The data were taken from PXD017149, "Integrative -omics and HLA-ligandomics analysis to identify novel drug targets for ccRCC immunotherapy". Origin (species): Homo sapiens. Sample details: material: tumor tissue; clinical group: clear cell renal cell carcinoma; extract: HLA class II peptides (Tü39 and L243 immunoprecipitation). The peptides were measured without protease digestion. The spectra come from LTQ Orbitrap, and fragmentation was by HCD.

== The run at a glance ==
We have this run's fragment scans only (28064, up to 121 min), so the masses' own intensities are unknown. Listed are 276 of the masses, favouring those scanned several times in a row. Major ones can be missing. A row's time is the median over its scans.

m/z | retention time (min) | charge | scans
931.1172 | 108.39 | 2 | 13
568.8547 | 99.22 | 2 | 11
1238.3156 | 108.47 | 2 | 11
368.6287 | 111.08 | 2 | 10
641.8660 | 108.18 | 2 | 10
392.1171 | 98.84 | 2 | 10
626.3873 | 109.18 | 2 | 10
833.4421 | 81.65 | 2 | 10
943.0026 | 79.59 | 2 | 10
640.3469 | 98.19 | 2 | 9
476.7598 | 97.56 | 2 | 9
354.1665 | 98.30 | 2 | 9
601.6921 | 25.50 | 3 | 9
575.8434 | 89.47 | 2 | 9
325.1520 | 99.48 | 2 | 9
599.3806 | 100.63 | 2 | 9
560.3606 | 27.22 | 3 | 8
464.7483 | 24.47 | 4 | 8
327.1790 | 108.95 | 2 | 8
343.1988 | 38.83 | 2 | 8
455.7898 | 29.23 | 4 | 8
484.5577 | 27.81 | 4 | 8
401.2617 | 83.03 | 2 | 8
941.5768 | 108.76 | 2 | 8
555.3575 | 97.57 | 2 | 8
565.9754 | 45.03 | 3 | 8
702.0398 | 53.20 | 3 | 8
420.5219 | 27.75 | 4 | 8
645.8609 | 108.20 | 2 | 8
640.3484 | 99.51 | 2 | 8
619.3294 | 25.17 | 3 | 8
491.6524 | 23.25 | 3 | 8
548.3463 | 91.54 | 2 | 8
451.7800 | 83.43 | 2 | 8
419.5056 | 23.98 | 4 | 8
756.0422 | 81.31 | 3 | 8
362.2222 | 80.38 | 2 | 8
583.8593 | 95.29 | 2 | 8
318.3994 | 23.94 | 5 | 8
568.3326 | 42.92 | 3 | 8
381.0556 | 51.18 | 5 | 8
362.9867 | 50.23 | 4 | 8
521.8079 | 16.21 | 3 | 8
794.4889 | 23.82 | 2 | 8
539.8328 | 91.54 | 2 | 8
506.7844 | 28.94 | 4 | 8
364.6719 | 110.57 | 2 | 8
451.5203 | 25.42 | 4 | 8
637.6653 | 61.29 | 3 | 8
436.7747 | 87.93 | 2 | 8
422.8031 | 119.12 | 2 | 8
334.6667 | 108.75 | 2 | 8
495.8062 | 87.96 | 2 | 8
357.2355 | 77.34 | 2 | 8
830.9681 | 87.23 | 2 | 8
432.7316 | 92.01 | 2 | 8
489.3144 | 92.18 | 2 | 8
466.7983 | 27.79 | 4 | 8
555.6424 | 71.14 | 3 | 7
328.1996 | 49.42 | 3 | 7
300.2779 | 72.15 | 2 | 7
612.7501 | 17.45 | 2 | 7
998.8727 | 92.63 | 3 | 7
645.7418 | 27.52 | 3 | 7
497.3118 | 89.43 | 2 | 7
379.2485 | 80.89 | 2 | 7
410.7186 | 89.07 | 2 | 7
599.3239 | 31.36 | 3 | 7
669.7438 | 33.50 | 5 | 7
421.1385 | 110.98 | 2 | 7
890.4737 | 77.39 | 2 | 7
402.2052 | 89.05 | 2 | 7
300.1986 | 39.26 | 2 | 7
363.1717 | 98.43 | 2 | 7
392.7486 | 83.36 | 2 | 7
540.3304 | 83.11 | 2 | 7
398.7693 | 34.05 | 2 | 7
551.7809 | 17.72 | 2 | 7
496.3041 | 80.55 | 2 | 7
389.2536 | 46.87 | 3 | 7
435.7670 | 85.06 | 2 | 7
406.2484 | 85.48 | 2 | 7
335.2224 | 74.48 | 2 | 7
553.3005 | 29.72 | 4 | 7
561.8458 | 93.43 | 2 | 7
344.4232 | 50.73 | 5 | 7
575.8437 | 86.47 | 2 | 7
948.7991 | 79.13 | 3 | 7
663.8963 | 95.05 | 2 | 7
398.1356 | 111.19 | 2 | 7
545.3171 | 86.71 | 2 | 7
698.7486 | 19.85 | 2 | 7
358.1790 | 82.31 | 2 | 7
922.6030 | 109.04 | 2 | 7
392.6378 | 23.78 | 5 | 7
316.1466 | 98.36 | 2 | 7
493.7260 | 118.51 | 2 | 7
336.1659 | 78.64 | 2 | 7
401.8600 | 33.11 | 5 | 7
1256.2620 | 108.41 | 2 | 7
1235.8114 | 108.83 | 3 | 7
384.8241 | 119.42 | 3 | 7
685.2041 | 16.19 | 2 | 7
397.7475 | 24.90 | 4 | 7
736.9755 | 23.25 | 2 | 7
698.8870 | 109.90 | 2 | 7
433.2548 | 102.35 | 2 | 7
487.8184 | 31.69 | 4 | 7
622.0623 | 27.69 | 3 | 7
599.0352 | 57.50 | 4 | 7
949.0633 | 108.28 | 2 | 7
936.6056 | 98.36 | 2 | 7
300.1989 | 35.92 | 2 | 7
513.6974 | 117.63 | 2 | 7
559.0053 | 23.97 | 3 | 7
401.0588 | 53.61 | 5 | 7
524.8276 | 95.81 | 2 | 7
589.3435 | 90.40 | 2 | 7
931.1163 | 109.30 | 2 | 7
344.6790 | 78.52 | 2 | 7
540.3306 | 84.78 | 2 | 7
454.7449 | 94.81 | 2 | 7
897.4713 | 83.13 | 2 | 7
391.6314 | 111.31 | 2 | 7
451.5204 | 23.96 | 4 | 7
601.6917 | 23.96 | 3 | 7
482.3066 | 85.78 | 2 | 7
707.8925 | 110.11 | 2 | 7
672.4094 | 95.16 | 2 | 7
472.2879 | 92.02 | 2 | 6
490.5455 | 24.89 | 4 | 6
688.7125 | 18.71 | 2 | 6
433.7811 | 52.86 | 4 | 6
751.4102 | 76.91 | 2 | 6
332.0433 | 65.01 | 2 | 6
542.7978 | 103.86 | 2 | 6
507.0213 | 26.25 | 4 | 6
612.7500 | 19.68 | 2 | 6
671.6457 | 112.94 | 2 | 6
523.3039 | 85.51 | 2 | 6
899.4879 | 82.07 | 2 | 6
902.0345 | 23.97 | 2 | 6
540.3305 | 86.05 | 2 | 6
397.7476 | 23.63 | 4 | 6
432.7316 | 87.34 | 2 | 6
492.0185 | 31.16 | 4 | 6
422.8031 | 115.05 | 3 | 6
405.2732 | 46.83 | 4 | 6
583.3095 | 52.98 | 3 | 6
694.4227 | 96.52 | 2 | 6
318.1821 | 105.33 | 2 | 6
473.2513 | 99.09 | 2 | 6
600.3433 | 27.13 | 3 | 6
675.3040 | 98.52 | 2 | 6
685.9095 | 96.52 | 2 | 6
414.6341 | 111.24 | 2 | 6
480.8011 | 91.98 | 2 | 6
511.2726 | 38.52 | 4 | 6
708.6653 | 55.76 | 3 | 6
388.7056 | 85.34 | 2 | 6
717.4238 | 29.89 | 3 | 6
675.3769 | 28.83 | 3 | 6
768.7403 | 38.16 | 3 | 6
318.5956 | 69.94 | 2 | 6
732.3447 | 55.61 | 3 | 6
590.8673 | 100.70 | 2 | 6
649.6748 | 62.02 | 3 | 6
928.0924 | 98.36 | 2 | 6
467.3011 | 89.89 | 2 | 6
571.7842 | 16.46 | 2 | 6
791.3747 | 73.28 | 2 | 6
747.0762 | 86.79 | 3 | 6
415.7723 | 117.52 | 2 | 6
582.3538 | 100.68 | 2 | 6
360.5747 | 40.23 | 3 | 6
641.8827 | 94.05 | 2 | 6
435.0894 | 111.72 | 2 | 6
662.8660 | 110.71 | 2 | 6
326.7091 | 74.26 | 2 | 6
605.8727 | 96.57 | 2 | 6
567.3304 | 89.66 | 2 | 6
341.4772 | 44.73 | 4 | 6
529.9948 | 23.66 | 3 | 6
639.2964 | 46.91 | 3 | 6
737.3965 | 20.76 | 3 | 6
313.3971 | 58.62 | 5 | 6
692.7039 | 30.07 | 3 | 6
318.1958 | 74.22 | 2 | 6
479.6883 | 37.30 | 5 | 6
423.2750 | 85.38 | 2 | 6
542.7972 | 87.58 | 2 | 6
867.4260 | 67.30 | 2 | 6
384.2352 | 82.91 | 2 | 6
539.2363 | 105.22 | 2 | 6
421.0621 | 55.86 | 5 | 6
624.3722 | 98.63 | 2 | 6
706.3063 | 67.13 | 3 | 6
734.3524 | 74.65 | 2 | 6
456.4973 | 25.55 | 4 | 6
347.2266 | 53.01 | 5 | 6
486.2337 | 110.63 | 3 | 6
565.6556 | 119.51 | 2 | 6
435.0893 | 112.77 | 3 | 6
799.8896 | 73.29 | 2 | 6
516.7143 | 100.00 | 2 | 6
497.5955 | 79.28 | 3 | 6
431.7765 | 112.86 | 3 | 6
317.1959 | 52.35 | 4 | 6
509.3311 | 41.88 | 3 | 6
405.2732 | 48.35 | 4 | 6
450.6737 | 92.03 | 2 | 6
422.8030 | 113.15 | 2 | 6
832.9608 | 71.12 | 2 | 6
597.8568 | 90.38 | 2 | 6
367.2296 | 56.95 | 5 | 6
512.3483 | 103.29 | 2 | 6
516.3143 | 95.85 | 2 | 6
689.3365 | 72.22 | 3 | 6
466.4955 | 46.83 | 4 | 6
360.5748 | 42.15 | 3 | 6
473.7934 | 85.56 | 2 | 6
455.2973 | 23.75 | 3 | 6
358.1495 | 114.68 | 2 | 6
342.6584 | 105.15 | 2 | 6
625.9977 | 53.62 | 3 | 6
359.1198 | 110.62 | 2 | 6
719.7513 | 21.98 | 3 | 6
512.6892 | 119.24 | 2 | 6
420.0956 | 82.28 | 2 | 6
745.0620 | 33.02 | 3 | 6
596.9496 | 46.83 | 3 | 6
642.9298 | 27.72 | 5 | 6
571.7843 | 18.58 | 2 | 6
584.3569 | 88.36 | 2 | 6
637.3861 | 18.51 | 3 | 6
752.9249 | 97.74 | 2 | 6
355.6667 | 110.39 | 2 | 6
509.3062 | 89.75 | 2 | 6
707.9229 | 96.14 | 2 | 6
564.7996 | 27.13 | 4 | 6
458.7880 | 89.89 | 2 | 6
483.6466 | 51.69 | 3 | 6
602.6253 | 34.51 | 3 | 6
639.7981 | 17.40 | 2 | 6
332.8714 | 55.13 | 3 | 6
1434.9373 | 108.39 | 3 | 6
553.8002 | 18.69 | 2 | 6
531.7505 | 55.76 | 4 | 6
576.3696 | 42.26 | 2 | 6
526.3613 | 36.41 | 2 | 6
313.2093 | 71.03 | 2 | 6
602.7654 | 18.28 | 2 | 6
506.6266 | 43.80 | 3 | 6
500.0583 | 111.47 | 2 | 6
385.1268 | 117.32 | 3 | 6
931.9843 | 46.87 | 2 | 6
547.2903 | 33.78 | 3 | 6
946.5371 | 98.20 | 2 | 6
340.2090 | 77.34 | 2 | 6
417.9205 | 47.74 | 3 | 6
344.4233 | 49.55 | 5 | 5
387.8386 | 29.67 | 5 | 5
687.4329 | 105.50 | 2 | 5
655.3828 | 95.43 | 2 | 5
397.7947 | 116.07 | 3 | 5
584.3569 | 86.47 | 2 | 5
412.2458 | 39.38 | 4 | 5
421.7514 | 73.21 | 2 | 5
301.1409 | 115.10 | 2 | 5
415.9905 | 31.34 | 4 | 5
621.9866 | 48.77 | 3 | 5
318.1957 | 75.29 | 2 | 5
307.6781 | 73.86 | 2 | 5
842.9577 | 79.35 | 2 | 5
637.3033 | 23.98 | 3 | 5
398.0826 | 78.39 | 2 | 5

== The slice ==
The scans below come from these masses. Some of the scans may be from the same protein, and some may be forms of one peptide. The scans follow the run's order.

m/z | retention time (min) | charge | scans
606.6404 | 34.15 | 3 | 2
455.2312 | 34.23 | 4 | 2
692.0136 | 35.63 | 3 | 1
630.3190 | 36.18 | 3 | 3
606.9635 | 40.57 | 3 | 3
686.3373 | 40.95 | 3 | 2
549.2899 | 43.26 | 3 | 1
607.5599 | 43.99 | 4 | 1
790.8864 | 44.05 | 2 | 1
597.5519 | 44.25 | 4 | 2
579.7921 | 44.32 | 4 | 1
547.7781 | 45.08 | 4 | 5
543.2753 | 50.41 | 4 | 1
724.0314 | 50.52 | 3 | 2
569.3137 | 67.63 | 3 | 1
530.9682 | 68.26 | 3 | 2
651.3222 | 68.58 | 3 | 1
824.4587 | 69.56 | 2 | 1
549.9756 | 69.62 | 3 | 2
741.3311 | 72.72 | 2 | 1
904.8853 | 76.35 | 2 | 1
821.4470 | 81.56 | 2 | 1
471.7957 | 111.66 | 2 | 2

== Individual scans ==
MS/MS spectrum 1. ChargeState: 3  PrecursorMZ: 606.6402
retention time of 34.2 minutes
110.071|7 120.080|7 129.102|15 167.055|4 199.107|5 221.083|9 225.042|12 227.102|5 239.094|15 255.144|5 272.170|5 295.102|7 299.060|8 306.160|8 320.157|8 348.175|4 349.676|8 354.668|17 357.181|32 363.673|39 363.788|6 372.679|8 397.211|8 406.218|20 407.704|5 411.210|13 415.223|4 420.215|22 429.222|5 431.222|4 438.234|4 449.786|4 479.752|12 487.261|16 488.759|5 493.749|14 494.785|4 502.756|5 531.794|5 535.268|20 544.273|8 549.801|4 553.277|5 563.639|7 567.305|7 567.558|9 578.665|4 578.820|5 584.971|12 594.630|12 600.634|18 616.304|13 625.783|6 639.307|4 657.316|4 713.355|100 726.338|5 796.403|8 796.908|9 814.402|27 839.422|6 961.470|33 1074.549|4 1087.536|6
Labelled peaks: y(2) at 272.170, y(4) at 487.261, y(5) at 616.304, y(6) at 713.355, y(6)(2+) at 357.181, y(7) at 814.402, y(7)(2+) at 407.704, y(8) at 961.470, y(9) at 1074.549, y(13)(2+) at 796.403, b(2) at 227.102, b(5) at 657.316, b(6)(2+) at 372.679, b(7)(2+) at 429.222, b(8)(2+) at 502.756, b(9)(2+) at 553.277, y(2)-NH3 at 255.144, y(6)-H2O(2+) at 348.175, b(5)-H2O at 639.307, b(5)-H2O(2+) at 320.157, b(6)-H2O at 726.338, b(6)-H2O(2+) at 363.673, b(7)-H2O at 839.422, b(7)-H2O(2+) at 420.215, b(8)-H2O(2+) at 493.749, b(9)-H2O at 1087.536, b(9)-H2O(2+) at 544.273, a(2) at 199.107, p-H2O(3+) at 600.634, internal HRH at 431.222, immonium H at 110.071, immonium F at 120.080, y(13)(2+)+i at 796.908
Best hit: EPHRHSIFTPETNPR
Probability correct: 0.99
Other candidates: -
Protein: Plasminogen (PLG, P00747)

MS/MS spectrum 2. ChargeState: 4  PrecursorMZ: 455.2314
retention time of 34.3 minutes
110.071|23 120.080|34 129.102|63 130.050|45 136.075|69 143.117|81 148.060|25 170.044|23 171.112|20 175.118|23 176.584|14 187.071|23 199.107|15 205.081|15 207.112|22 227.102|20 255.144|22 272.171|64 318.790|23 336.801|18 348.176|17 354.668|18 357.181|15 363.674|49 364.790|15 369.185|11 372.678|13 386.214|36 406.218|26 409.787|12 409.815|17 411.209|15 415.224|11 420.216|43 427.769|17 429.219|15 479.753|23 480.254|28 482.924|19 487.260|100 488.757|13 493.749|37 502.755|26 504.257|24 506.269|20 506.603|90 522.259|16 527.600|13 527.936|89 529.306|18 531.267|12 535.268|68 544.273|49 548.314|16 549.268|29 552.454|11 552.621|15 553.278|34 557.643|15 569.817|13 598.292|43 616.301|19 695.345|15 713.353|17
The same neutral mass as scan 1, in a different charge state and at about the same time. The peaks in common include that scan's b(7)(2+), b(8)(2+), b(9)(2+), y(2), y(4), y(5), y(6) and y(6)(2+).
Labelled peaks: y(1) at 175.118, y(2) at 272.171, y(3) at 386.214, y(4) at 487.260, y(5) at 616.301, y(6) at 713.353, y(6)(2+) at 357.181, y(13)(3+) at 531.267, b(2) at 227.102, b(6)(2+) at 372.678, b(7)(2+) at 429.219, b(8)(2+) at 502.755, b(9)(2+) at 553.278, b(9)(3+) at 369.185, y(2)-NH3 at 255.144, y(5)-H2O at 598.292, y(6)-H2O at 695.345, y(6)-H2O(2+) at 348.176, b(6)-H2O(2+) at 363.674, b(7)-H2O(2+) at 420.216, b(8)-H2O(2+) at 493.749, b(9)-H2O(2+) at 544.273, a(2) at 199.107, immonium H at 110.071, immonium F at 120.080
Best hit: EPHRHSIFTPETNPR
Probability correct: 0.99
Other candidates: -
Protein: Plasminogen (PLG, P00747)

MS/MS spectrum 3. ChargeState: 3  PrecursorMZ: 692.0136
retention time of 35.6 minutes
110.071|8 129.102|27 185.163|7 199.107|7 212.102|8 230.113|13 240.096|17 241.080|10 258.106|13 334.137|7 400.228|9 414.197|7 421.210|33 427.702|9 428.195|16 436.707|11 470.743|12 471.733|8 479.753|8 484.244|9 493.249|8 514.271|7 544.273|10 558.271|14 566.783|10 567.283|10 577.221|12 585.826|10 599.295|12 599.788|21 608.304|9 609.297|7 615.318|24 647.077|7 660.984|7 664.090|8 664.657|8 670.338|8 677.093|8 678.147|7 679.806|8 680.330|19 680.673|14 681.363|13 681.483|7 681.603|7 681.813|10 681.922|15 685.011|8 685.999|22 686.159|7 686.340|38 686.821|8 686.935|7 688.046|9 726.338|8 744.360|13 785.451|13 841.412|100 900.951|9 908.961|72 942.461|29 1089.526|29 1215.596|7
Labelled peaks: y(4) at 400.228, y(5) at 514.271, y(6) at 615.318, y(7) at 744.360, y(8) at 841.412, y(8)(2+) at 421.210, y(9) at 942.461, y(9)(2+) at 471.733, y(10) at 1089.526, y(16)(2+) at 908.961, b(2) at 258.106, b(7)(2+) at 436.707, b(8)(2+) at 493.249, b(9)(2+) at 566.783, b(2)-H2O at 240.096, b(2)-NH3 at 241.080, b(7)-H2O(2+) at 427.702, b(7)-NH3(2+) at 428.195, b(8)-H2O(2+) at 484.244, b(9)-NH3(2+) at 558.271, b(10)-H2O at 1215.596, b(10)-H2O(2+) at 608.304, a(2) at 230.113, p-H2O(3+) at 685.999, internal TP at 199.107, internal NP at 212.102, immonium H at 110.071, b(9)(2+)+i at 567.283
Best hit: QEPHRHSIFTPETNPRAG
Probability correct: 0.99
Other candidates: -
Protein: Plasminogen (PLG, P00747)

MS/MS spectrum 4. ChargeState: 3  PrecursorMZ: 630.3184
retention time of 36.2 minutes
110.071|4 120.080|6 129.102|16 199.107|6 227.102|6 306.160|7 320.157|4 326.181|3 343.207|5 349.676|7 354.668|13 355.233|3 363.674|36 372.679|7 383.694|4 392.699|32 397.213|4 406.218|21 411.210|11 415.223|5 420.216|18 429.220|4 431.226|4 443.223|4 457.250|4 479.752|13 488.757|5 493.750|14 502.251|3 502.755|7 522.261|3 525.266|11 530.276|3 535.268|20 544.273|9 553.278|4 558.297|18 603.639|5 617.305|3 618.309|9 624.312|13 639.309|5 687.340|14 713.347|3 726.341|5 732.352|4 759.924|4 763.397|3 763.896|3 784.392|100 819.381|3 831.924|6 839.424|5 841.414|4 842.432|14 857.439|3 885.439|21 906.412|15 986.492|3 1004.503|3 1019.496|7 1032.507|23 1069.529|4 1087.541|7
Relative to scan 1, the neutral mass is about 71.03 Da heavier. The peaks in common include scan 1's b(2), b(6)(2+), b(7)(2+), b(8)(2+) and b(9)(2+). Moved by the same mass, divided by the ion's charge: scan 1's y(2) to 343.207 (y(3) here), y(4) to 558.297 (y(5) here), y(5) to 687.340 (y(6) here), y(6) to 784.392 (y(7) here), y(6)(2+) to 392.699 (y(7)(2+) here).
Labelled peaks: y(3) at 343.207, y(4) at 457.250, y(5) at 558.297, y(6) at 687.340, y(7) at 784.392, y(7)(2+) at 392.699, y(8) at 885.439, y(8)(2+) at 443.223, y(9) at 1032.507, y(13)(2+) at 763.397, y(14)(2+) at 831.924, b(2) at 227.102, b(6)(2+) at 372.679, b(7) at 857.439, b(7)(2+) at 429.220, b(8) at 1004.503, b(8)(2+) at 502.755, b(9)(2+) at 553.278, y(3)-NH3 at 326.181, y(7)-H2O(2+) at 383.694, b(4)-H2O at 502.251, b(5)-H2O at 639.309, b(5)-H2O(2+) at 320.157, b(6)-H2O at 726.341, b(6)-H2O(2+) at 363.674, b(7)-H2O at 839.424, b(7)-H2O(2+) at 420.216, b(8)-H2O at 986.492, b(8)-H2O(2+) at 493.750, b(9)-H2O at 1087.541, b(9)-H2O(2+) at 544.273, a(2) at 199.107, p-H2O(3+) at 624.312, internal HRH at 431.226, immonium H at 110.071, immonium F at 120.080, y(13)(2+)+i at 763.896
Best hit: EPHRHSIFTPETNPRA
Probability correct: 0.99
Other candidates: -
Protein: Plasminogen (PLG, P00747)

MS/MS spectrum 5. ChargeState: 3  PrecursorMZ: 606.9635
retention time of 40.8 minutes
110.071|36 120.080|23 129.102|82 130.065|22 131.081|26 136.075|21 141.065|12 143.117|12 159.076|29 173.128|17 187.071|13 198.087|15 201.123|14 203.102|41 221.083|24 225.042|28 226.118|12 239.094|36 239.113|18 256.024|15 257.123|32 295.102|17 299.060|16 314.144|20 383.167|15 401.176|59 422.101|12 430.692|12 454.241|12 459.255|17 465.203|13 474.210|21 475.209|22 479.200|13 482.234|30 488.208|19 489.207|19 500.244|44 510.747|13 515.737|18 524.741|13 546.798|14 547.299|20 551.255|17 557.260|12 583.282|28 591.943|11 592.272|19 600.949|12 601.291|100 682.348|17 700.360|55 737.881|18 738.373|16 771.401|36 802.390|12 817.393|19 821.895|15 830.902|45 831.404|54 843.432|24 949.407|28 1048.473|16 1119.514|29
Labelled peaks: y(2) at 257.123, y(3) at 314.144, y(4) at 401.176, y(5) at 500.244, y(6) at 601.291, y(7) at 700.360, y(8) at 771.401, y(15)(2+) at 802.390, y(16)(2+) at 830.902, b(2) at 159.076, b(9) at 949.407, b(9)(2+) at 475.209, b(10) at 1048.473, b(10)(2+) at 524.741, b(11) at 1119.514, y(2)-H2O at 239.113, y(4)-H2O at 383.167, y(5)-H2O at 482.234, y(6)-H2O at 583.282, y(7)-H2O at 682.348, y(16)-H2O(2+) at 821.895, b(2)-H2O at 141.065, b(3)-H2O at 198.087, b(10)-H2O(2+) at 515.737, b(11)-H2O(2+) at 551.255, a(2) at 131.081, internal VT-CO at 173.128, internal GE at 187.071, internal VT at 201.123, immonium H at 110.071, immonium Y at 136.075, y(16)(2+)+i at 831.404
Best hit: GTGENYRGNVAVTVSGHT
Probability correct: 0.99
Other candidates: -
Protein: Plasminogen (PLG, P00747)

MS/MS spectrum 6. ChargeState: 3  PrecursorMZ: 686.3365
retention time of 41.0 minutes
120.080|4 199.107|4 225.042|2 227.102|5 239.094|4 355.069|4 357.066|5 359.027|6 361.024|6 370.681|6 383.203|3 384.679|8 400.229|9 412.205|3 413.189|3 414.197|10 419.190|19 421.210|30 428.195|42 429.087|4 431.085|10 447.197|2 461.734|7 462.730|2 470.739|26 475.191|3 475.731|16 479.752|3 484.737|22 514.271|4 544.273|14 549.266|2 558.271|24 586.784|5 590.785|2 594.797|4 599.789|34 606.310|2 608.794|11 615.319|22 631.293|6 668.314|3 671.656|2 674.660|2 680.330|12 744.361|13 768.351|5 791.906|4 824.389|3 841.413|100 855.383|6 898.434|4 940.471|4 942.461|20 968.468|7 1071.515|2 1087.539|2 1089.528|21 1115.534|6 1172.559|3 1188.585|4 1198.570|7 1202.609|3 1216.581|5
Relative to scan 3, the neutral mass is about 17.03 Da lighter. Recurring here: that scan's y(4), y(5), y(6), y(7), y(8), y(8)(2+), y(9) and y(10). Shifted by that mass, divided by the ion's charge: scan 3's b(7)(2+) to 428.195, b(8)(2+) to 484.737, b(9)(2+) to 558.271.
Labelled peaks: y(4) at 400.229, y(5) at 514.271, y(6) at 615.319, y(7) at 744.361, y(8) at 841.413, y(8)(2+) at 421.210, y(9) at 942.461, y(10) at 1089.528, y(11) at 1202.609, y(14)(2+) at 791.906, y(16)(3+) at 606.310, b(4) at 475.191, b(5) at 631.293, b(6) at 768.351, b(6)(2+) at 384.679, b(7) at 855.383, b(7)(2+) at 428.195, b(8) at 968.468, b(8)(2+) at 484.737, b(9) at 1115.534, b(9)(2+) at 558.271, b(10) at 1216.581, b(10)(2+) at 608.794, y(4)-NH3 at 383.203, y(8)-NH3 at 824.389, y(8)-H2O(2+) at 412.205, y(9)-H2O(2+) at 462.730, y(10)-H2O at 1071.515, b(7)-H2O(2+) at 419.190, b(8)-H2O(2+) at 475.731, b(9)-H2O(2+) at 549.266, b(10)-H2O at 1198.570, b(10)-H2O(2+) at 599.789, a(4) at 447.197, a(8) at 940.471, a(9) at 1087.539, a(10) at 1188.585, p-H2O(3+) at 680.330, internal TP at 199.107, internal EP at 227.102, immonium F at 120.080
Best hit: [Gln->pyro-Glu]-QEPHRHSIFTPETNPRAG
Probability correct: 0.99
Other candidates: -
Protein: Plasminogen (PLG, P00747)

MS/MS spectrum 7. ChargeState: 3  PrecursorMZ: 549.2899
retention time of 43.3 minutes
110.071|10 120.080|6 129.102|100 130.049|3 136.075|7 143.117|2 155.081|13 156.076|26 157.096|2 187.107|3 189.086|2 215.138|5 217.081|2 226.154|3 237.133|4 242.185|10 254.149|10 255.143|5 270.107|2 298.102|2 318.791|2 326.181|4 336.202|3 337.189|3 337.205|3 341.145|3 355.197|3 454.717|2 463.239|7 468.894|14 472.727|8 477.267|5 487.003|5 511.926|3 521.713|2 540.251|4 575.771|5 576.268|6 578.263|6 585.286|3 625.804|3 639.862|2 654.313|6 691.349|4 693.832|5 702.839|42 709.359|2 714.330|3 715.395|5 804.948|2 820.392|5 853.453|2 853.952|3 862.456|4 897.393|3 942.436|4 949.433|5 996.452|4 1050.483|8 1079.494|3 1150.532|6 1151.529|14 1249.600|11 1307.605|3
Labelled peaks: y(1) at 156.076, y(2) at 255.143, y(3) at 326.181, y(4) at 463.239, y(5) at 578.263, y(6) at 691.349, y(7) at 820.392, y(8) at 949.433, y(9) at 1050.483, y(10) at 1151.529, y(10)(2+) at 576.268, y(11)(2+) at 625.804, y(12)(2+) at 654.313, y(13)(2+) at 702.839, y(13)(3+) at 468.894, b(2) at 242.185, y(2)-H2O at 237.133, y(13)-H2O(2+) at 693.832, internal PGV at 254.149, internal PGVT at 355.197, internal PGVTTE at 585.286, immonium H at 110.071
Best hit: IKPGVTTEEIDHAVH
Probability correct: 0.99
Other candidates: -
Protein: Methionine aminopeptidase 1 (METAP1, P53582)

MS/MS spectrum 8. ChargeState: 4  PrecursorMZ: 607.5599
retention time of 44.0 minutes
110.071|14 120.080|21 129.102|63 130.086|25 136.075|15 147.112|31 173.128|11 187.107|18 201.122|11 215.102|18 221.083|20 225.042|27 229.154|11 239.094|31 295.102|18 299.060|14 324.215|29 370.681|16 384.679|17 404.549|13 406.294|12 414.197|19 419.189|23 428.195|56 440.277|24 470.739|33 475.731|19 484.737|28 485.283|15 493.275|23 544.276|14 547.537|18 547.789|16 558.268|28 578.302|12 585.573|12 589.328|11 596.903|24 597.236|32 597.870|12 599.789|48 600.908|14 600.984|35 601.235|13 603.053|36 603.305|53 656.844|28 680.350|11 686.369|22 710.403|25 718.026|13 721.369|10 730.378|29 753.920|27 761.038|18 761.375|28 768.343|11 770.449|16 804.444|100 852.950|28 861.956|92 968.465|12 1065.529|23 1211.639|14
Against scan 6, the neutral mass is about 370.22 Da heavier. The peaks in common include scan 6's b(6), b(6)(2+), b(7)(2+), b(8), b(8)(2+) and b(9)(2+). Moved by the same mass: that scan's y(4) to 770.449 (y(7) here), y(8) to 1211.639 (y(11) here).
Labelled peaks: y(1) at 147.112, y(7) at 770.449, y(9)(2+) at 493.275, y(11) at 1211.639, y(11)(3+) at 404.549, y(12)(2+) at 656.844, y(13)(2+) at 730.378, y(19)(4+) at 547.537, b(6) at 768.343, b(6)(2+) at 384.679, b(7)(2+) at 428.195, b(8) at 968.465, b(8)(2+) at 484.737, b(9)(2+) at 558.268, b(19)(3+) at 718.026, b(20)(3+) at 761.038, y(1)-H2O at 129.102, y(1)-NH3 at 130.086, y(13)-H2O(2+) at 721.369, b(7)-H2O(2+) at 419.189, b(8)-H2O(2+) at 475.731, b(10)-H2O(2+) at 599.789, p-H2O(4+) at 603.053, p-NH3(4+) at 603.305, immonium H at 110.071, immonium F at 120.080, y(19)(4+)+i at 547.789, b(20)(3+)+i at 761.375
Best hit: [Gln->pyro-Glu]-QEPHRHSIFTPETNPRAGLEK
Probability correct: 0.90
Other candidates: -
Protein: Plasminogen (PLG, P00747)

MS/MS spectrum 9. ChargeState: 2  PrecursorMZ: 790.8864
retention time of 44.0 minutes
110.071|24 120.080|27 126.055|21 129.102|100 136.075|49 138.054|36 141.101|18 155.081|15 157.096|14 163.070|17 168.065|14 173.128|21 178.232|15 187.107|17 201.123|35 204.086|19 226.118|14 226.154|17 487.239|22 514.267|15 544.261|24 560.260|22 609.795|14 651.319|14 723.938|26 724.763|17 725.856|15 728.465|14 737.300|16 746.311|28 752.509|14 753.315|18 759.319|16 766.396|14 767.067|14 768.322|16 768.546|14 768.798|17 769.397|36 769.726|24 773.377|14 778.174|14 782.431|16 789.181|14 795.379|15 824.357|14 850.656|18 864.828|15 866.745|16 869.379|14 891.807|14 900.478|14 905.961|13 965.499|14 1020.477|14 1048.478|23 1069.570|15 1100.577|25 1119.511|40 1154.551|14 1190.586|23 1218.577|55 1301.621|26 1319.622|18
Against scan 5, the neutral mass is about 238.11 Da lighter. Recurring here: scan 5's b(10) and b(11). Moved by the same mass: scan 5's y(4) to 163.070 (y(2) here).
Labelled peaks: y(2) at 163.070, b(10) at 1048.478, b(11) at 1119.511, b(11)(2+) at 560.260, b(12) at 1218.577, b(12)(2+) at 609.795, b(13) at 1319.622, b(13)-H2O at 1301.621, b(13)-H2O(2+) at 651.319, a(10) at 1020.477, a(12) at 1190.586, immonium Y at 136.075
Best hit: GTGENYRGNVAVTVSG
Probability correct: 0.90
Other candidates: -
Protein: Plasminogen (PLG, P00747)

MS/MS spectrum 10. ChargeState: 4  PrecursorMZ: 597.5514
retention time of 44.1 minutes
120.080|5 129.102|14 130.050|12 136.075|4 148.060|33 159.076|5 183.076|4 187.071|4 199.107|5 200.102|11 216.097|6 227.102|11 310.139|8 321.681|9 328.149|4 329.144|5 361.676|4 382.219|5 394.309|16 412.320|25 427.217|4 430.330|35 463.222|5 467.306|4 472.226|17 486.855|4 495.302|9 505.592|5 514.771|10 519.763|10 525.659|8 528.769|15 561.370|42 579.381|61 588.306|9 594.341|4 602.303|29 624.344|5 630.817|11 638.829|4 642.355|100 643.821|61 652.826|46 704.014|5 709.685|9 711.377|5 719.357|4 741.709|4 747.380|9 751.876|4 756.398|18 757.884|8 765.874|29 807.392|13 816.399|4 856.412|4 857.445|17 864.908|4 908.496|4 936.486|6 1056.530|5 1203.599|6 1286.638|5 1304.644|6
Labelled peaks: y(1) at 148.060, y(6) at 642.355, y(6)(2+) at 321.681, y(7) at 756.398, y(8) at 857.445, b(2) at 200.102, b(3) at 329.144, b(6) at 719.357, b(7) at 856.412, b(8)(2+) at 472.226, b(9) at 1056.530, b(9)(2+) at 528.769, b(10) at 1203.599, b(10)(2+) at 602.303, b(11) at 1304.644, b(11)(2+) at 652.826, b(13)(2+) at 765.874, b(14)(2+) at 816.399, b(19)(3+) at 709.685, b(20)(3+) at 747.380, y(1)-H2O at 130.050, y(6)-H2O at 624.344, b(2)-NH3 at 183.076, b(8)-H2O(2+) at 463.222, b(9)-H2O(2+) at 519.763, b(11)-H2O at 1286.638, b(11)-H2O(2+) at 643.821, b(14)-H2O(2+) at 807.392, b(15)-NH3(2+) at 864.908, internal TP at 199.107, internal TN at 216.097, internal EP at 227.102, internal TPE-H2O at 310.139, internal TPE at 328.149, internal PRAG at 382.219, internal PRAGL at 495.302, immonium F at 120.080
Best hit: AQEPHRHSIFTPETNPRAGLE
Probability correct: 0.99
Other candidates: -
Protein: Plasminogen (PLG, P00747)

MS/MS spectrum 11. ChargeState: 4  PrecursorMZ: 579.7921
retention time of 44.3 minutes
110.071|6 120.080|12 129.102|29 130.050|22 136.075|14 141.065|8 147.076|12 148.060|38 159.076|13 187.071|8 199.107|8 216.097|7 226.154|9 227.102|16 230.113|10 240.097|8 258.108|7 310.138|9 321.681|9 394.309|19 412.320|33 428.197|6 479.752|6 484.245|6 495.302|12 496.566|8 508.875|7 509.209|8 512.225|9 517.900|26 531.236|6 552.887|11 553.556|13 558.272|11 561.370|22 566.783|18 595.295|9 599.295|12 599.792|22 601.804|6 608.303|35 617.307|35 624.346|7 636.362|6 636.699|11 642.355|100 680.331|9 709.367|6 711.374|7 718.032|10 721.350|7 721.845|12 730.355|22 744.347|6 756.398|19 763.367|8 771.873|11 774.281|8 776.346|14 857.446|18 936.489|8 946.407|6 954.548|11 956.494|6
Compared with scan 10, this peptide measures about 71.04 Da lighter. The peaks in common include scan 10's y(1), y(6), y(6)(2+), y(7) and y(8). Moved by the same mass, divided by the ion's charge: scan 10's b(3) to 258.108 (b(2) here), b(10)(2+) to 566.783 (b(9)(2+) here), b(11)(2+) to 617.307 (b(10)(2+) here), b(13)(2+) to 730.355 (b(12)(2+) here).
Labelled peaks: y(1) at 148.060, y(6) at 642.355, y(6)(2+) at 321.681, y(7) at 756.398, y(8) at 857.446, b(2) at 258.108, b(9)(2+) at 566.783, b(10)(2+) at 617.307, b(12)(2+) at 730.355, y(1)-H2O at 130.050, y(6)-H2O at 624.346, b(2)-H2O at 240.097, b(7)-NH3(2+) at 428.197, b(8)-H2O(2+) at 484.245, b(9)-NH3(2+) at 558.272, b(10)-H2O(2+) at 608.303, b(12)-H2O(2+) at 721.350, b(12)-NH3(2+) at 721.845, b(13)-H2O(2+) at 771.873, a(2) at 230.113, internal TP at 199.107, internal TN at 216.097, internal EP at 227.102, internal PRAGL at 495.302, immonium H at 110.071, immonium F at 120.080
Best hit: QEPHRHSIFTPETNPRAGLE
Probability correct: 0.90
Other candidates: -
Protein: Plasminogen (PLG, P00747)

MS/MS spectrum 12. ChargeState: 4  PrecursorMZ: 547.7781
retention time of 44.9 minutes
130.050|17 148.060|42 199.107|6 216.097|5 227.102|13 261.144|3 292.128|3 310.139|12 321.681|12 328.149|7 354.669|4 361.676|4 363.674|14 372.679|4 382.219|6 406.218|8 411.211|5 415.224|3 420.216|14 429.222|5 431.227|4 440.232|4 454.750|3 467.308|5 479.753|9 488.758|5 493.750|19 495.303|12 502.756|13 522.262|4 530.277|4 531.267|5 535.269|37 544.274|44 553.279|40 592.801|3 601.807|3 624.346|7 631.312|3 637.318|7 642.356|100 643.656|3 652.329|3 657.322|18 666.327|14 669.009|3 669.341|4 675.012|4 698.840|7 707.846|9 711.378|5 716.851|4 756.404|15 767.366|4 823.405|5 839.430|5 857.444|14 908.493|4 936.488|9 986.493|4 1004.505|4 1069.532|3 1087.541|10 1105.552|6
Relative to scan 11, this peptide measures about 128.06 Da lighter. Recurring here: that scan's y(1), y(6), y(6)(2+) and y(7). Moved by the same mass, divided by the ion's charge: that scan's b(9)(2+) to 502.756 (b(8)(2+) here), b(10)(2+) to 553.279 (b(9)(2+) here), b(12)(2+) to 666.327 (b(11)(2+) here).
Labelled peaks: y(1) at 148.060, y(2) at 261.144, y(6) at 642.356, y(6)(2+) at 321.681, y(7) at 756.404, y(9) at 986.493, y(9)(2+) at 493.750, y(11)(2+) at 592.801, b(2) at 227.102, b(5) at 657.322, b(6)(2+) at 372.679, b(7) at 857.444, b(7)(2+) at 429.222, b(8) at 1004.505, b(8)(2+) at 502.756, b(9) at 1105.552, b(9)(2+) at 553.279, b(10)(2+) at 601.807, b(11)(2+) at 666.327, b(12)(2+) at 716.851, y(1)-H2O at 130.050, y(6)-H2O at 624.346, b(6)-H2O(2+) at 363.674, b(7)-H2O at 839.430, b(7)-H2O(2+) at 420.216, b(9)-H2O at 1087.541, b(9)-H2O(2+) at 544.274, b(12)-H2O(2+) at 707.846, a(2) at 199.107, internal TN at 216.097, internal TPE-H2O at 310.139, internal TPE at 328.149, internal PRAG at 382.219, internal HRH at 431.227, internal PRAGL at 495.303
Best hit: EPHRHSIFTPETNPRAGLE
Probability correct: 0.95
Other candidates: -
Protein: Plasminogen (PLG, P00747)

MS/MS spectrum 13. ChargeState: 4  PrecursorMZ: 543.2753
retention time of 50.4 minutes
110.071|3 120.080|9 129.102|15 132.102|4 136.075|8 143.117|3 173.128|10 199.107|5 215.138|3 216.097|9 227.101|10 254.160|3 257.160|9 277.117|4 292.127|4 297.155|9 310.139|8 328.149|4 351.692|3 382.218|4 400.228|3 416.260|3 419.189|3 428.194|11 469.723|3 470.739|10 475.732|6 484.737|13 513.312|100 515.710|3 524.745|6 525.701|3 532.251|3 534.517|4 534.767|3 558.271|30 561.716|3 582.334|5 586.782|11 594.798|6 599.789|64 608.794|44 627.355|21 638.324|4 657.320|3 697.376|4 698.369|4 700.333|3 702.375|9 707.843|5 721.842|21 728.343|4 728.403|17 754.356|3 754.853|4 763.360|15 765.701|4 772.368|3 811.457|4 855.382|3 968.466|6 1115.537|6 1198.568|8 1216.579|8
Against scan 6, the neutral mass is about 113.08 Da heavier. Shared peaks include scan 6's b(7), b(7)(2+), b(8), b(8)(2+), b(9), b(9)(2+), b(10) and b(10)(2+). Shifted by that mass: scan 6's y(4) to 513.312 (y(5) here), y(5) to 627.355 (y(6) here), y(6) to 728.403 (y(7) here).
Labelled peaks: y(1) at 132.102, y(4) at 416.260, y(5) at 513.312, y(5)(2+) at 257.160, y(6) at 627.355, y(7) at 728.403, b(7) at 855.382, b(7)(2+) at 428.194, b(8) at 968.466, b(8)(2+) at 484.737, b(9) at 1115.537, b(9)(2+) at 558.271, b(10) at 1216.579, b(10)(2+) at 608.794, b(11)(2+) at 657.320, b(12)(2+) at 721.842, b(13)(2+) at 772.368, b(7)-H2O(2+) at 419.189, b(8)-H2O(2+) at 475.732, b(10)-H2O at 1198.568, b(10)-H2O(2+) at 599.789, b(13)-H2O(2+) at 763.360, a(3) at 310.139, internal TP at 199.107, internal TN at 216.097, internal EP at 227.101, internal PR at 254.160, internal TPE at 328.149, internal PRAG at 382.218, immonium H at 110.071, immonium F at 120.080
Best hit: [Gln->pyro-Glu]-QEPHRHSIFTPETNPRAGL
Probability correct: 0.99
Other candidates: -
Protein: Plasminogen (PLG, P00747)

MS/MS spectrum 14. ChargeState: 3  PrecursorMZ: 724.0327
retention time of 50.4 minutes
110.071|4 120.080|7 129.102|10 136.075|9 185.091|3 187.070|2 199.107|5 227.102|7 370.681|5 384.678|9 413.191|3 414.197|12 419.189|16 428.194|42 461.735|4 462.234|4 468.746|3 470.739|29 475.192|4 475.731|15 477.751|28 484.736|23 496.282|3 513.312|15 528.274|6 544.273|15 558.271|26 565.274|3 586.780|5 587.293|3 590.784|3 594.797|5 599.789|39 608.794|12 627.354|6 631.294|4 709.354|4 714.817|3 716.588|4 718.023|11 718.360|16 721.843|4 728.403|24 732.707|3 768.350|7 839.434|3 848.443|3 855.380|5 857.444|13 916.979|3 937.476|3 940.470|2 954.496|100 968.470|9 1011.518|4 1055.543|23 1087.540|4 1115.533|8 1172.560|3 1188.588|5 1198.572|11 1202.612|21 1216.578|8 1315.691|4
The same neutral mass as scan 13, in a different charge state and at about the same time. Shared peaks include that scan's b(9), b(9)(2+), b(10), b(10)(2+), b(12)(2+), y(5), y(6) and y(7).
Labelled peaks: y(5) at 513.312, y(6) at 627.354, y(7) at 728.403, y(8) at 857.444, y(9) at 954.496, y(9)(2+) at 477.751, y(10) at 1055.543, y(10)(2+) at 528.274, y(11) at 1202.612, y(12) at 1315.691, y(15)(2+) at 848.443, y(16)(2+) at 916.979, b(4) at 475.192, b(5) at 631.294, b(6) at 768.350, b(6)(2+) at 384.678, b(7) at 855.380, b(7)(2+) at 428.194, b(8) at 968.470, b(8)(2+) at 484.736, b(9) at 1115.533, b(9)(2+) at 558.271, b(10) at 1216.578, b(10)(2+) at 608.794, b(12)(2+) at 721.843, y(5)-NH3 at 496.282, y(8)-H2O at 839.434, y(9)-NH3 at 937.476, y(9)-H2O(2+) at 468.746, b(7)-H2O(2+) at 419.189, b(8)-H2O(2+) at 475.731, b(10)-H2O at 1198.572, b(10)-H2O(2+) at 599.789, a(8) at 940.470, a(9) at 1087.540, a(10) at 1188.588, p-H2O(3+) at 718.023, internal TP at 199.107, internal EP at 227.102, immonium H at 110.071, immonium F at 120.080, p-H2O(3+)+i at 718.360
Best hit: [Gln->pyro-Glu]-QEPHRHSIFTPETNPRAGL
Probability correct: 0.99
Other candidates: -
Protein: Plasminogen (PLG, P00747)

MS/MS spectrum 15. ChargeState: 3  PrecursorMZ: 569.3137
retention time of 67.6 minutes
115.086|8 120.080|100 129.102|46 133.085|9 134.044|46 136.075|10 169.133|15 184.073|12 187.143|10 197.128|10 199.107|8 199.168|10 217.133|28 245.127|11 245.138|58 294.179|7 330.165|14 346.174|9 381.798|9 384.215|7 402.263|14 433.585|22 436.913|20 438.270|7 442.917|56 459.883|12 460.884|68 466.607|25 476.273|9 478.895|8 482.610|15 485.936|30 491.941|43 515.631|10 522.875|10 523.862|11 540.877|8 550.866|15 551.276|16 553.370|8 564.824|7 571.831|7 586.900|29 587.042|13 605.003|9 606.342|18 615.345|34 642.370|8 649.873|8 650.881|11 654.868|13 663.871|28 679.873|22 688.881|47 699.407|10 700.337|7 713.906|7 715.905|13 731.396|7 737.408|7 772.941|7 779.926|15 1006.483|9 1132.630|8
Labelled peaks: y(1) at 134.044, y(3) at 330.165, y(9) at 1006.483, y(13)(2+) at 731.396, y(14)(2+) at 779.926, b(2) at 245.127, b(3) at 346.174, b(5)(2+) at 294.179, b(12)(2+) at 688.881, b(13)(2+) at 737.408, y(10)-H2O(2+) at 551.276, b(12)-H2O(2+) at 679.873, a(2) at 217.133, internal PTIKI at 553.370, immonium F at 120.080
Best hit: FPTIKIFQKGESPVD
Probability correct: 0.90
Other candidates: -
Protein: Protein disulfide-isomerase A6 (PDIA6, Q15084)

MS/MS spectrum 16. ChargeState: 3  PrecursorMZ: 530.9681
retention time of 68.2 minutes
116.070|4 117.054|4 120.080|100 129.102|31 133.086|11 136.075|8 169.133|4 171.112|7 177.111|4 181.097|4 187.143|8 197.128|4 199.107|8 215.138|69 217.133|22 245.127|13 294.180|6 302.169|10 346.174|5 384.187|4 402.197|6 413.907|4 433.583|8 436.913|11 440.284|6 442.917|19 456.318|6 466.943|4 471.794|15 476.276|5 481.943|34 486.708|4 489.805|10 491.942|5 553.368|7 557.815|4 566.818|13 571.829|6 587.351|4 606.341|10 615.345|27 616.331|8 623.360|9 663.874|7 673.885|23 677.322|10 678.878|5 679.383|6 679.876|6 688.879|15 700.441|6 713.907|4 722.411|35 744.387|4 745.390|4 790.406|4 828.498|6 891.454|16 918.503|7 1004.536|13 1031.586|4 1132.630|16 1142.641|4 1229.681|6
Relative to scan 15, the neutral mass is about 115.04 Da lighter. Recurring here: scan 15's b(2), b(3), b(5)(2+) and b(12)(2+). Shifted by that mass, divided by the ion's charge: scan 15's y(9) to 891.454 (y(8) here), y(13)(2+) to 673.885 (y(12)(2+) here), y(14)(2+) to 722.411 (y(13)(2+) here).
Labelled peaks: y(2) at 215.138, y(3) at 302.169, y(6) at 616.331, y(7) at 744.387, y(8) at 891.454, y(9) at 1004.536, y(10) at 1132.630, y(10)(2+) at 566.818, y(11)(2+) at 623.360, y(12)(2+) at 673.885, y(13)(2+) at 722.411, y(13)(3+) at 481.943, b(2) at 245.127, b(3) at 346.174, b(5) at 587.351, b(5)(2+) at 294.180, b(6) at 700.441, b(12)(2+) at 688.879, y(2)-H2O at 197.128, y(10)-H2O(2+) at 557.815, b(12)-H2O(2+) at 679.876, a(2) at 217.133, internal PT-CO at 171.112, internal PT-H2O at 181.097, internal PT at 199.107, internal KGES at 402.197, internal PTIK at 440.284, internal TIKI at 456.318, internal PTIKI at 553.368, immonium F at 120.080
Best hit: FPTIKIFQKGESPV
Probability correct: 0.99
Other candidates: -
Protein: Protein disulfide-isomerase A6 (PDIA6, Q15084)

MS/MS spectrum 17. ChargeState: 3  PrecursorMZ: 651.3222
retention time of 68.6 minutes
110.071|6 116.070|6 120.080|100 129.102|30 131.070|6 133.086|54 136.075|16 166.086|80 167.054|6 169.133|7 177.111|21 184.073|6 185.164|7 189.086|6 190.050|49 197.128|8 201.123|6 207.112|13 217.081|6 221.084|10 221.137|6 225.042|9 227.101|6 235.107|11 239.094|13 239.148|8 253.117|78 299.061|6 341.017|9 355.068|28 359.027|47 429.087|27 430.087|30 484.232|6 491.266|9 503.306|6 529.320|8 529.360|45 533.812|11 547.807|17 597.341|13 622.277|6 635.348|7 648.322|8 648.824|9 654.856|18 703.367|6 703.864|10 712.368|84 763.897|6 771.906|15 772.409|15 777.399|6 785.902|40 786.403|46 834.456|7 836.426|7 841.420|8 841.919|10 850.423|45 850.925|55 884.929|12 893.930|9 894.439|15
Labelled peaks: y(1) at 166.086, y(2) at 253.117, b(7) at 834.456, b(8)(2+) at 491.266, b(9)(2+) at 547.807, b(10)(2+) at 597.341, b(11)(2+) at 654.856, b(12)(2+) at 712.368, b(13)(2+) at 785.902, b(14)(2+) at 850.423, b(15)(2+) at 893.930, y(2)-H2O at 235.107, b(12)-H2O(2+) at 703.367, b(14)-H2O(2+) at 841.420, b(15)-H2O(2+) at 884.929, internal SE-CO at 189.086, internal SE at 217.081, immonium H at 110.071, immonium F at 120.080, b(12)-H2O(2+)+i at 703.864, b(13)(2+)+i at 786.403, b(14)-H2O(2+)+i at 841.919, b(14)(2+)+i at 850.925, b(15)(2+)+i at 894.439
Best hit: KPSERHVFIVDDFESF
Probability correct: 0.99
Other candidates: -
Protein: Collagen alpha-1(XII) chain (COL12A1, Q99715)

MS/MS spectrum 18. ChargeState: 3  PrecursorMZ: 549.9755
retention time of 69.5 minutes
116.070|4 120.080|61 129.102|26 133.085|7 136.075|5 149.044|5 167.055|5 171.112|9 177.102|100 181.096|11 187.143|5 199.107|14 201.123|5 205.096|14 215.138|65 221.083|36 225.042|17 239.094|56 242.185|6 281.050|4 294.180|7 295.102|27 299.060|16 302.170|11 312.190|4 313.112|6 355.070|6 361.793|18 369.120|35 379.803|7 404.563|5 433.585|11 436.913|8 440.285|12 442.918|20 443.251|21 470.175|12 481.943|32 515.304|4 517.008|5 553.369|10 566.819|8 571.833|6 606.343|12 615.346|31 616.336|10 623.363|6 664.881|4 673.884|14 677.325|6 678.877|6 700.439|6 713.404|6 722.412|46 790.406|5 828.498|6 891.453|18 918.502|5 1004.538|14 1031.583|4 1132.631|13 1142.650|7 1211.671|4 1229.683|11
Relative to scan 16, the neutral mass is about 57.02 Da heavier. Recurring here: scan 16's y(3), y(8), y(9), y(10), y(10)(2+), y(11)(2+), y(13)(2+) and y(13)(3+).
Labelled peaks: y(2) at 215.138, y(3) at 302.170, y(8) at 891.453, y(9) at 1004.538, y(10) at 1132.631, y(10)(2+) at 566.819, y(11)(2+) at 623.363, y(13)(2+) at 722.412, y(13)(3+) at 481.943, b(2) at 205.096, y(13)-H2O(2+) at 713.404, b(10)-H2O(2+) at 571.833, a(2) at 177.102, internal PT-CO at 171.112, internal PT-H2O at 181.096, internal PT at 199.107, internal IK at 242.185, internal PTI-H2O at 294.180, internal PTI at 312.190, internal PTIK at 440.285, internal PTIKI at 553.369, internal PTIKIF at 700.439, immonium F at 120.080
Best hit: GFPTIKIFQKGESPV
Probability correct: 0.99
Other candidates: -
Protein: Protein disulfide-isomerase A6 (PDIA6, Q15084)

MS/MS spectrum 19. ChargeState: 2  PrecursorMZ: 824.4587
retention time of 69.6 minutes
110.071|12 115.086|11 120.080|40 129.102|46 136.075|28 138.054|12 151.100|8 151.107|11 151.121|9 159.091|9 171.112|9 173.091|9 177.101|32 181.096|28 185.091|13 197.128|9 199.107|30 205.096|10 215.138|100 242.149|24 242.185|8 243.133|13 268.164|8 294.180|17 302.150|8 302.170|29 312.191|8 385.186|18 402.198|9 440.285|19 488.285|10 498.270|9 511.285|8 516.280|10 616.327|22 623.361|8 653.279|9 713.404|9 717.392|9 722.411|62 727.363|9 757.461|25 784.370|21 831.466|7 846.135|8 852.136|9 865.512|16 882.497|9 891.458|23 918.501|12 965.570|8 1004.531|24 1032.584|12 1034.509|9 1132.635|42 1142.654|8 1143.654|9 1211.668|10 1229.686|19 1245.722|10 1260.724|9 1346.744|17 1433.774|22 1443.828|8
The same neutral mass as scan 18, at another charge and at about the same time. Recurring here: scan 18's b(2), y(2), y(3), y(8), y(9), y(10), y(11)(2+) and y(13)(2+).
Labelled peaks: y(2) at 215.138, y(3) at 302.170, y(6) at 616.327, y(8) at 891.458, y(9) at 1004.531, y(10) at 1132.635, y(11) at 1245.722, y(11)(2+) at 623.361, y(13) at 1443.828, y(13)(2+) at 722.411, b(2) at 205.096, b(3) at 302.150, b(5) at 516.280, b(7) at 757.461, b(9) at 1032.584, b(12) at 1346.744, b(13) at 1433.774, b(13)(2+) at 717.392, y(2)-H2O at 197.128, y(7)-NH3 at 727.363, y(13)-H2O(2+) at 713.404, b(4)-H2O at 385.186, b(5)-H2O at 498.270, b(10)-H2O at 1142.654, b(10)-NH3 at 1143.654, a(2) at 177.101, a(5) at 488.285, internal PT-CO at 171.112, internal PT-H2O at 181.096, internal SP at 185.091, internal PT at 199.107, internal IK at 242.185, internal PTI-H2O at 294.180, internal PTI at 312.191, internal KGES at 402.198, internal PTIK at 440.285, immonium F at 120.080
Best hit: GFPTIKIFQKGESPV
Probability correct: 0.99
Other candidates: -
Protein: Protein disulfide-isomerase A6 (PDIA6, Q15084)

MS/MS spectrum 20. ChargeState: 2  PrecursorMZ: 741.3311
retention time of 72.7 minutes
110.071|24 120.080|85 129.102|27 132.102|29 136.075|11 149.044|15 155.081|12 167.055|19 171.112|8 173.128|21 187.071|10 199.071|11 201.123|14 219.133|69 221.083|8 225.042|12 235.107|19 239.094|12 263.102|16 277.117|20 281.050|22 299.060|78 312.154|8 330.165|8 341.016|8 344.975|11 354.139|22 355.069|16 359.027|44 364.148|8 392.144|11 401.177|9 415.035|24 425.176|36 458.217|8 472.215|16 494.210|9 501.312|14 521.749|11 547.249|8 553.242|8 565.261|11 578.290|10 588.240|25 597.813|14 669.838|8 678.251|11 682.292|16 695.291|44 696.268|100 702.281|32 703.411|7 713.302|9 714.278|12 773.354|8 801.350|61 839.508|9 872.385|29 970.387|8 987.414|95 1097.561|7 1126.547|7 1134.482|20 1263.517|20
Labelled peaks: y(1) at 132.102, y(2) at 219.133, b(3) at 354.139, b(4) at 425.176, b(5) at 588.240, b(6) at 702.281, b(7) at 801.350, b(7)(2+) at 401.177, b(8) at 872.385, b(9) at 987.414, b(9)(2+) at 494.210, b(10) at 1134.482, b(11) at 1263.517, y(2)-H2O at 201.123, y(3)-H2O at 330.165, b(2)-H2O at 199.071, b(9)-NH3 at 970.387, a(7) at 773.354, internal VA at 171.112, internal AD at 187.071, internal AY at 235.107, internal DF at 263.102, internal FE at 277.117, internal FES at 364.148, internal DFE at 392.144, immonium H at 110.071, immonium F at 120.080, immonium Y at 136.075
Best hit: DTHAYNVADFESL
Probability correct: 0.99
Other candidates: -
Protein: Collagen alpha-1(XII) chain (COL12A1, Q99715)

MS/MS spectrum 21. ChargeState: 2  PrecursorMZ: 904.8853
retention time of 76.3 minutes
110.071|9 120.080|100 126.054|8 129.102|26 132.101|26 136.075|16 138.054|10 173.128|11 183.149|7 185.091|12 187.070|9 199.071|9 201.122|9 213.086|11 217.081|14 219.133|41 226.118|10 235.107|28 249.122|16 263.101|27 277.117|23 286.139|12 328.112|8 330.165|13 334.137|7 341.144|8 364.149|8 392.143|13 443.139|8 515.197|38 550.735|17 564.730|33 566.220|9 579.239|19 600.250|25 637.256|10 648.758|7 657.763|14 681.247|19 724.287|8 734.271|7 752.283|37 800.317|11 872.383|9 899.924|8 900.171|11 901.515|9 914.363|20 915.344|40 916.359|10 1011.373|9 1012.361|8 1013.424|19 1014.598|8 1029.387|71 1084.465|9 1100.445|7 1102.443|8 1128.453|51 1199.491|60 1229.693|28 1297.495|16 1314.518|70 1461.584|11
Compared with scan 20, this peptide measures about 327.11 Da heavier. Shared peaks include that scan's y(1) and y(2). Shifted by that mass: that scan's b(3) to 681.247 (b(6) here), b(4) to 752.283 (b(7) here), b(5) to 915.344 (b(8) here), b(6) to 1029.387 (b(9) here), b(7) to 1128.453 (b(10) here).
Labelled peaks: y(1) at 132.101, y(2) at 219.133, b(2) at 213.086, b(3) at 328.112, b(4) at 443.139, b(6) at 681.247, b(7) at 752.283, b(8) at 915.344, b(9) at 1029.387, b(9)(2+) at 515.197, b(10) at 1128.453, b(10)(2+) at 564.730, b(11) at 1199.491, b(11)(2+) at 600.250, b(12) at 1314.518, b(12)(2+) at 657.763, b(13) at 1461.584, y(2)-H2O at 201.122, y(3)-H2O at 330.165, b(7)-H2O at 734.271, b(9)-H2O at 1011.373, b(9)-NH3 at 1012.361, b(12)-NH3 at 1297.495, b(12)-H2O(2+) at 648.758, a(2) at 185.091, a(7) at 724.287, internal AD at 187.070, internal DT-H2O at 199.071, internal DT at 217.081, internal AY at 235.107, internal FE-CO at 249.122, internal DF at 263.101, internal FE at 277.117, internal VAD at 286.139, internal ADF at 334.137, internal FES at 364.149, internal DFE at 392.143, internal PDDTH at 566.220, internal PDDTHA at 637.256, immonium H at 110.071, immonium F at 120.080, immonium Y at 136.075
Best hit: DPDDTHAYNVADFESL
Probability correct: 0.99
Other candidates: -
Protein: Collagen alpha-1(XII) chain (COL12A1, Q99715)

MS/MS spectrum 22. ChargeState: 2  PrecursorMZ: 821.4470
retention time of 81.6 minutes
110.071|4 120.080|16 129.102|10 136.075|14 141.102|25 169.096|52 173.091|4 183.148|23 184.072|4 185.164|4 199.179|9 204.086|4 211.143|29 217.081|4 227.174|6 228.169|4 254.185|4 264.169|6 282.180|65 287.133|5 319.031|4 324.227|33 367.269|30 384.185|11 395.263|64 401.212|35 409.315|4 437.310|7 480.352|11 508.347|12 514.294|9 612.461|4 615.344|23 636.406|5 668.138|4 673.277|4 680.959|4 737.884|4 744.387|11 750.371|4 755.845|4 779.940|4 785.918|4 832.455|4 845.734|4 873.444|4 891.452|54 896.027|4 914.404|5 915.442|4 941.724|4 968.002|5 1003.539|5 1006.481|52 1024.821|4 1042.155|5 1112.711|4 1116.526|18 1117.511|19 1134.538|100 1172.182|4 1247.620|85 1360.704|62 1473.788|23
Labelled peaks: y(3) at 401.212, y(4) at 514.294, y(5) at 615.344, y(6) at 744.387, y(7) at 891.452, y(8) at 1006.481, y(9) at 1134.538, y(10) at 1247.620, y(11) at 1360.704, y(12) at 1473.788, y(13)(2+) at 785.918, b(2) at 169.096, b(3) at 282.180, b(4) at 395.263, b(5) at 508.347, b(6) at 636.406, y(2)-NH3 at 287.133, y(3)-NH3 at 384.185, y(7)-H2O at 873.444, y(9)-H2O at 1116.526, y(9)-NH3 at 1117.511, b(3)-H2O at 264.169, a(2) at 141.102, a(3) at 254.185, a(4) at 367.269, a(5) at 480.352, internal PI-CO at 183.148, internal IL-CO at 199.179, internal PI at 211.143, internal IL at 227.174, internal PIL at 324.227, internal PILI at 437.310, immonium F at 120.080
Best hit: APILIQDFETLPRE
Probability correct: 0.99
Other candidates: -
Protein: von Willebrand factor (VWF, P04275)

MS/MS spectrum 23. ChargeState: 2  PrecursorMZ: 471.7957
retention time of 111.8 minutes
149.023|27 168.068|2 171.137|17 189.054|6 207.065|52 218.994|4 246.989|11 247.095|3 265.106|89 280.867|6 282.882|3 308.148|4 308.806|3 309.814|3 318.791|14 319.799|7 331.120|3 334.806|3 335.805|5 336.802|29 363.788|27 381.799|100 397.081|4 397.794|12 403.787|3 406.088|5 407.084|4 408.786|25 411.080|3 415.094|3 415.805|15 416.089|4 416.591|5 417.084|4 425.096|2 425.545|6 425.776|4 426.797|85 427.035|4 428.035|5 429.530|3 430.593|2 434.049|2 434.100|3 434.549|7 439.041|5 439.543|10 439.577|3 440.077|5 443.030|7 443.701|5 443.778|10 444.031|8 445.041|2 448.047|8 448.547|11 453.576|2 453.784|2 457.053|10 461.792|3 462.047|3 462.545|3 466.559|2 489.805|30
Labelled peaks: no ion series assigned
Best hit: unidentified

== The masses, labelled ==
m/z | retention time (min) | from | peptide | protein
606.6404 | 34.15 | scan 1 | EPHRHSIFTPETNPR | PLG
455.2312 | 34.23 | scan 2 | EPHRHSIFTPETNPR | PLG
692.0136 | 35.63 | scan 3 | QEPHRHSIFTPETNPRAG | PLG
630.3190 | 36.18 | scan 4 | EPHRHSIFTPETNPRA | PLG
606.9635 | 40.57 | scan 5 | GTGENYRGNVAVTVSGHT | PLG
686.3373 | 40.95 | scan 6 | [Gln->pyro-Glu]-QEPHRHSIFTPETNPRAG | PLG
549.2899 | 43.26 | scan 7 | IKPGVTTEEIDHAVH | METAP1
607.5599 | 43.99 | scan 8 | [Gln->pyro-Glu]-QEPHRHSIFTPETNPRAGLEK | PLG
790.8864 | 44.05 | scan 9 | GTGENYRGNVAVTVSG | PLG
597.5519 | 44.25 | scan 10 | AQEPHRHSIFTPETNPRAGLE | PLG
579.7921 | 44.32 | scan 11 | QEPHRHSIFTPETNPRAGLE | PLG
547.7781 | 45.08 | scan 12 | EPHRHSIFTPETNPRAGLE | PLG
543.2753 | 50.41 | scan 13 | [Gln->pyro-Glu]-QEPHRHSIFTPETNPRAGL | PLG
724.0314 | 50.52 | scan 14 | [Gln->pyro-Glu]-QEPHRHSIFTPETNPRAGL | PLG
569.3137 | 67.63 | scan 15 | FPTIKIFQKGESPVD | PDIA6
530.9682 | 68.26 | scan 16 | FPTIKIFQKGESPV | PDIA6
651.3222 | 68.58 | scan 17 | KPSERHVFIVDDFESF | COL12A1
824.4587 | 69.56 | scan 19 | GFPTIKIFQKGESPV | PDIA6
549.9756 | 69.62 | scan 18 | GFPTIKIFQKGESPV | PDIA6
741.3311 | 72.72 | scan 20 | DTHAYNVADFESL | COL12A1
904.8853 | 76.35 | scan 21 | DPDDTHAYNVADFESL | COL12A1
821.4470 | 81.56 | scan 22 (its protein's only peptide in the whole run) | APILIQDFETLPRE | VWF (rests on one peptide)
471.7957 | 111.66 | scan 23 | unlabelled | -

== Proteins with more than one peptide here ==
- Scans 1, 2, 3, 4, 5, 6, 8, 9, 10, 11, 12, 13 and 14: 10 peptides of Plasminogen (PLG, P00747). These scans cover residues 278-295 and 507-528 of its 810 residues.
- Scans 15, 16, 18 and 19: 3 peptides of Protein disulfide-isomerase A6 (PDIA6, Q15084). These scans cover residues 236-251 of its 440 residues.
- Scans 17, 20 and 21: 3 peptides of Collagen alpha-1(XII) chain (COL12A1, Q99715). These scans cover residues 1349-1364 and 2474-2489 of its 3063 residues.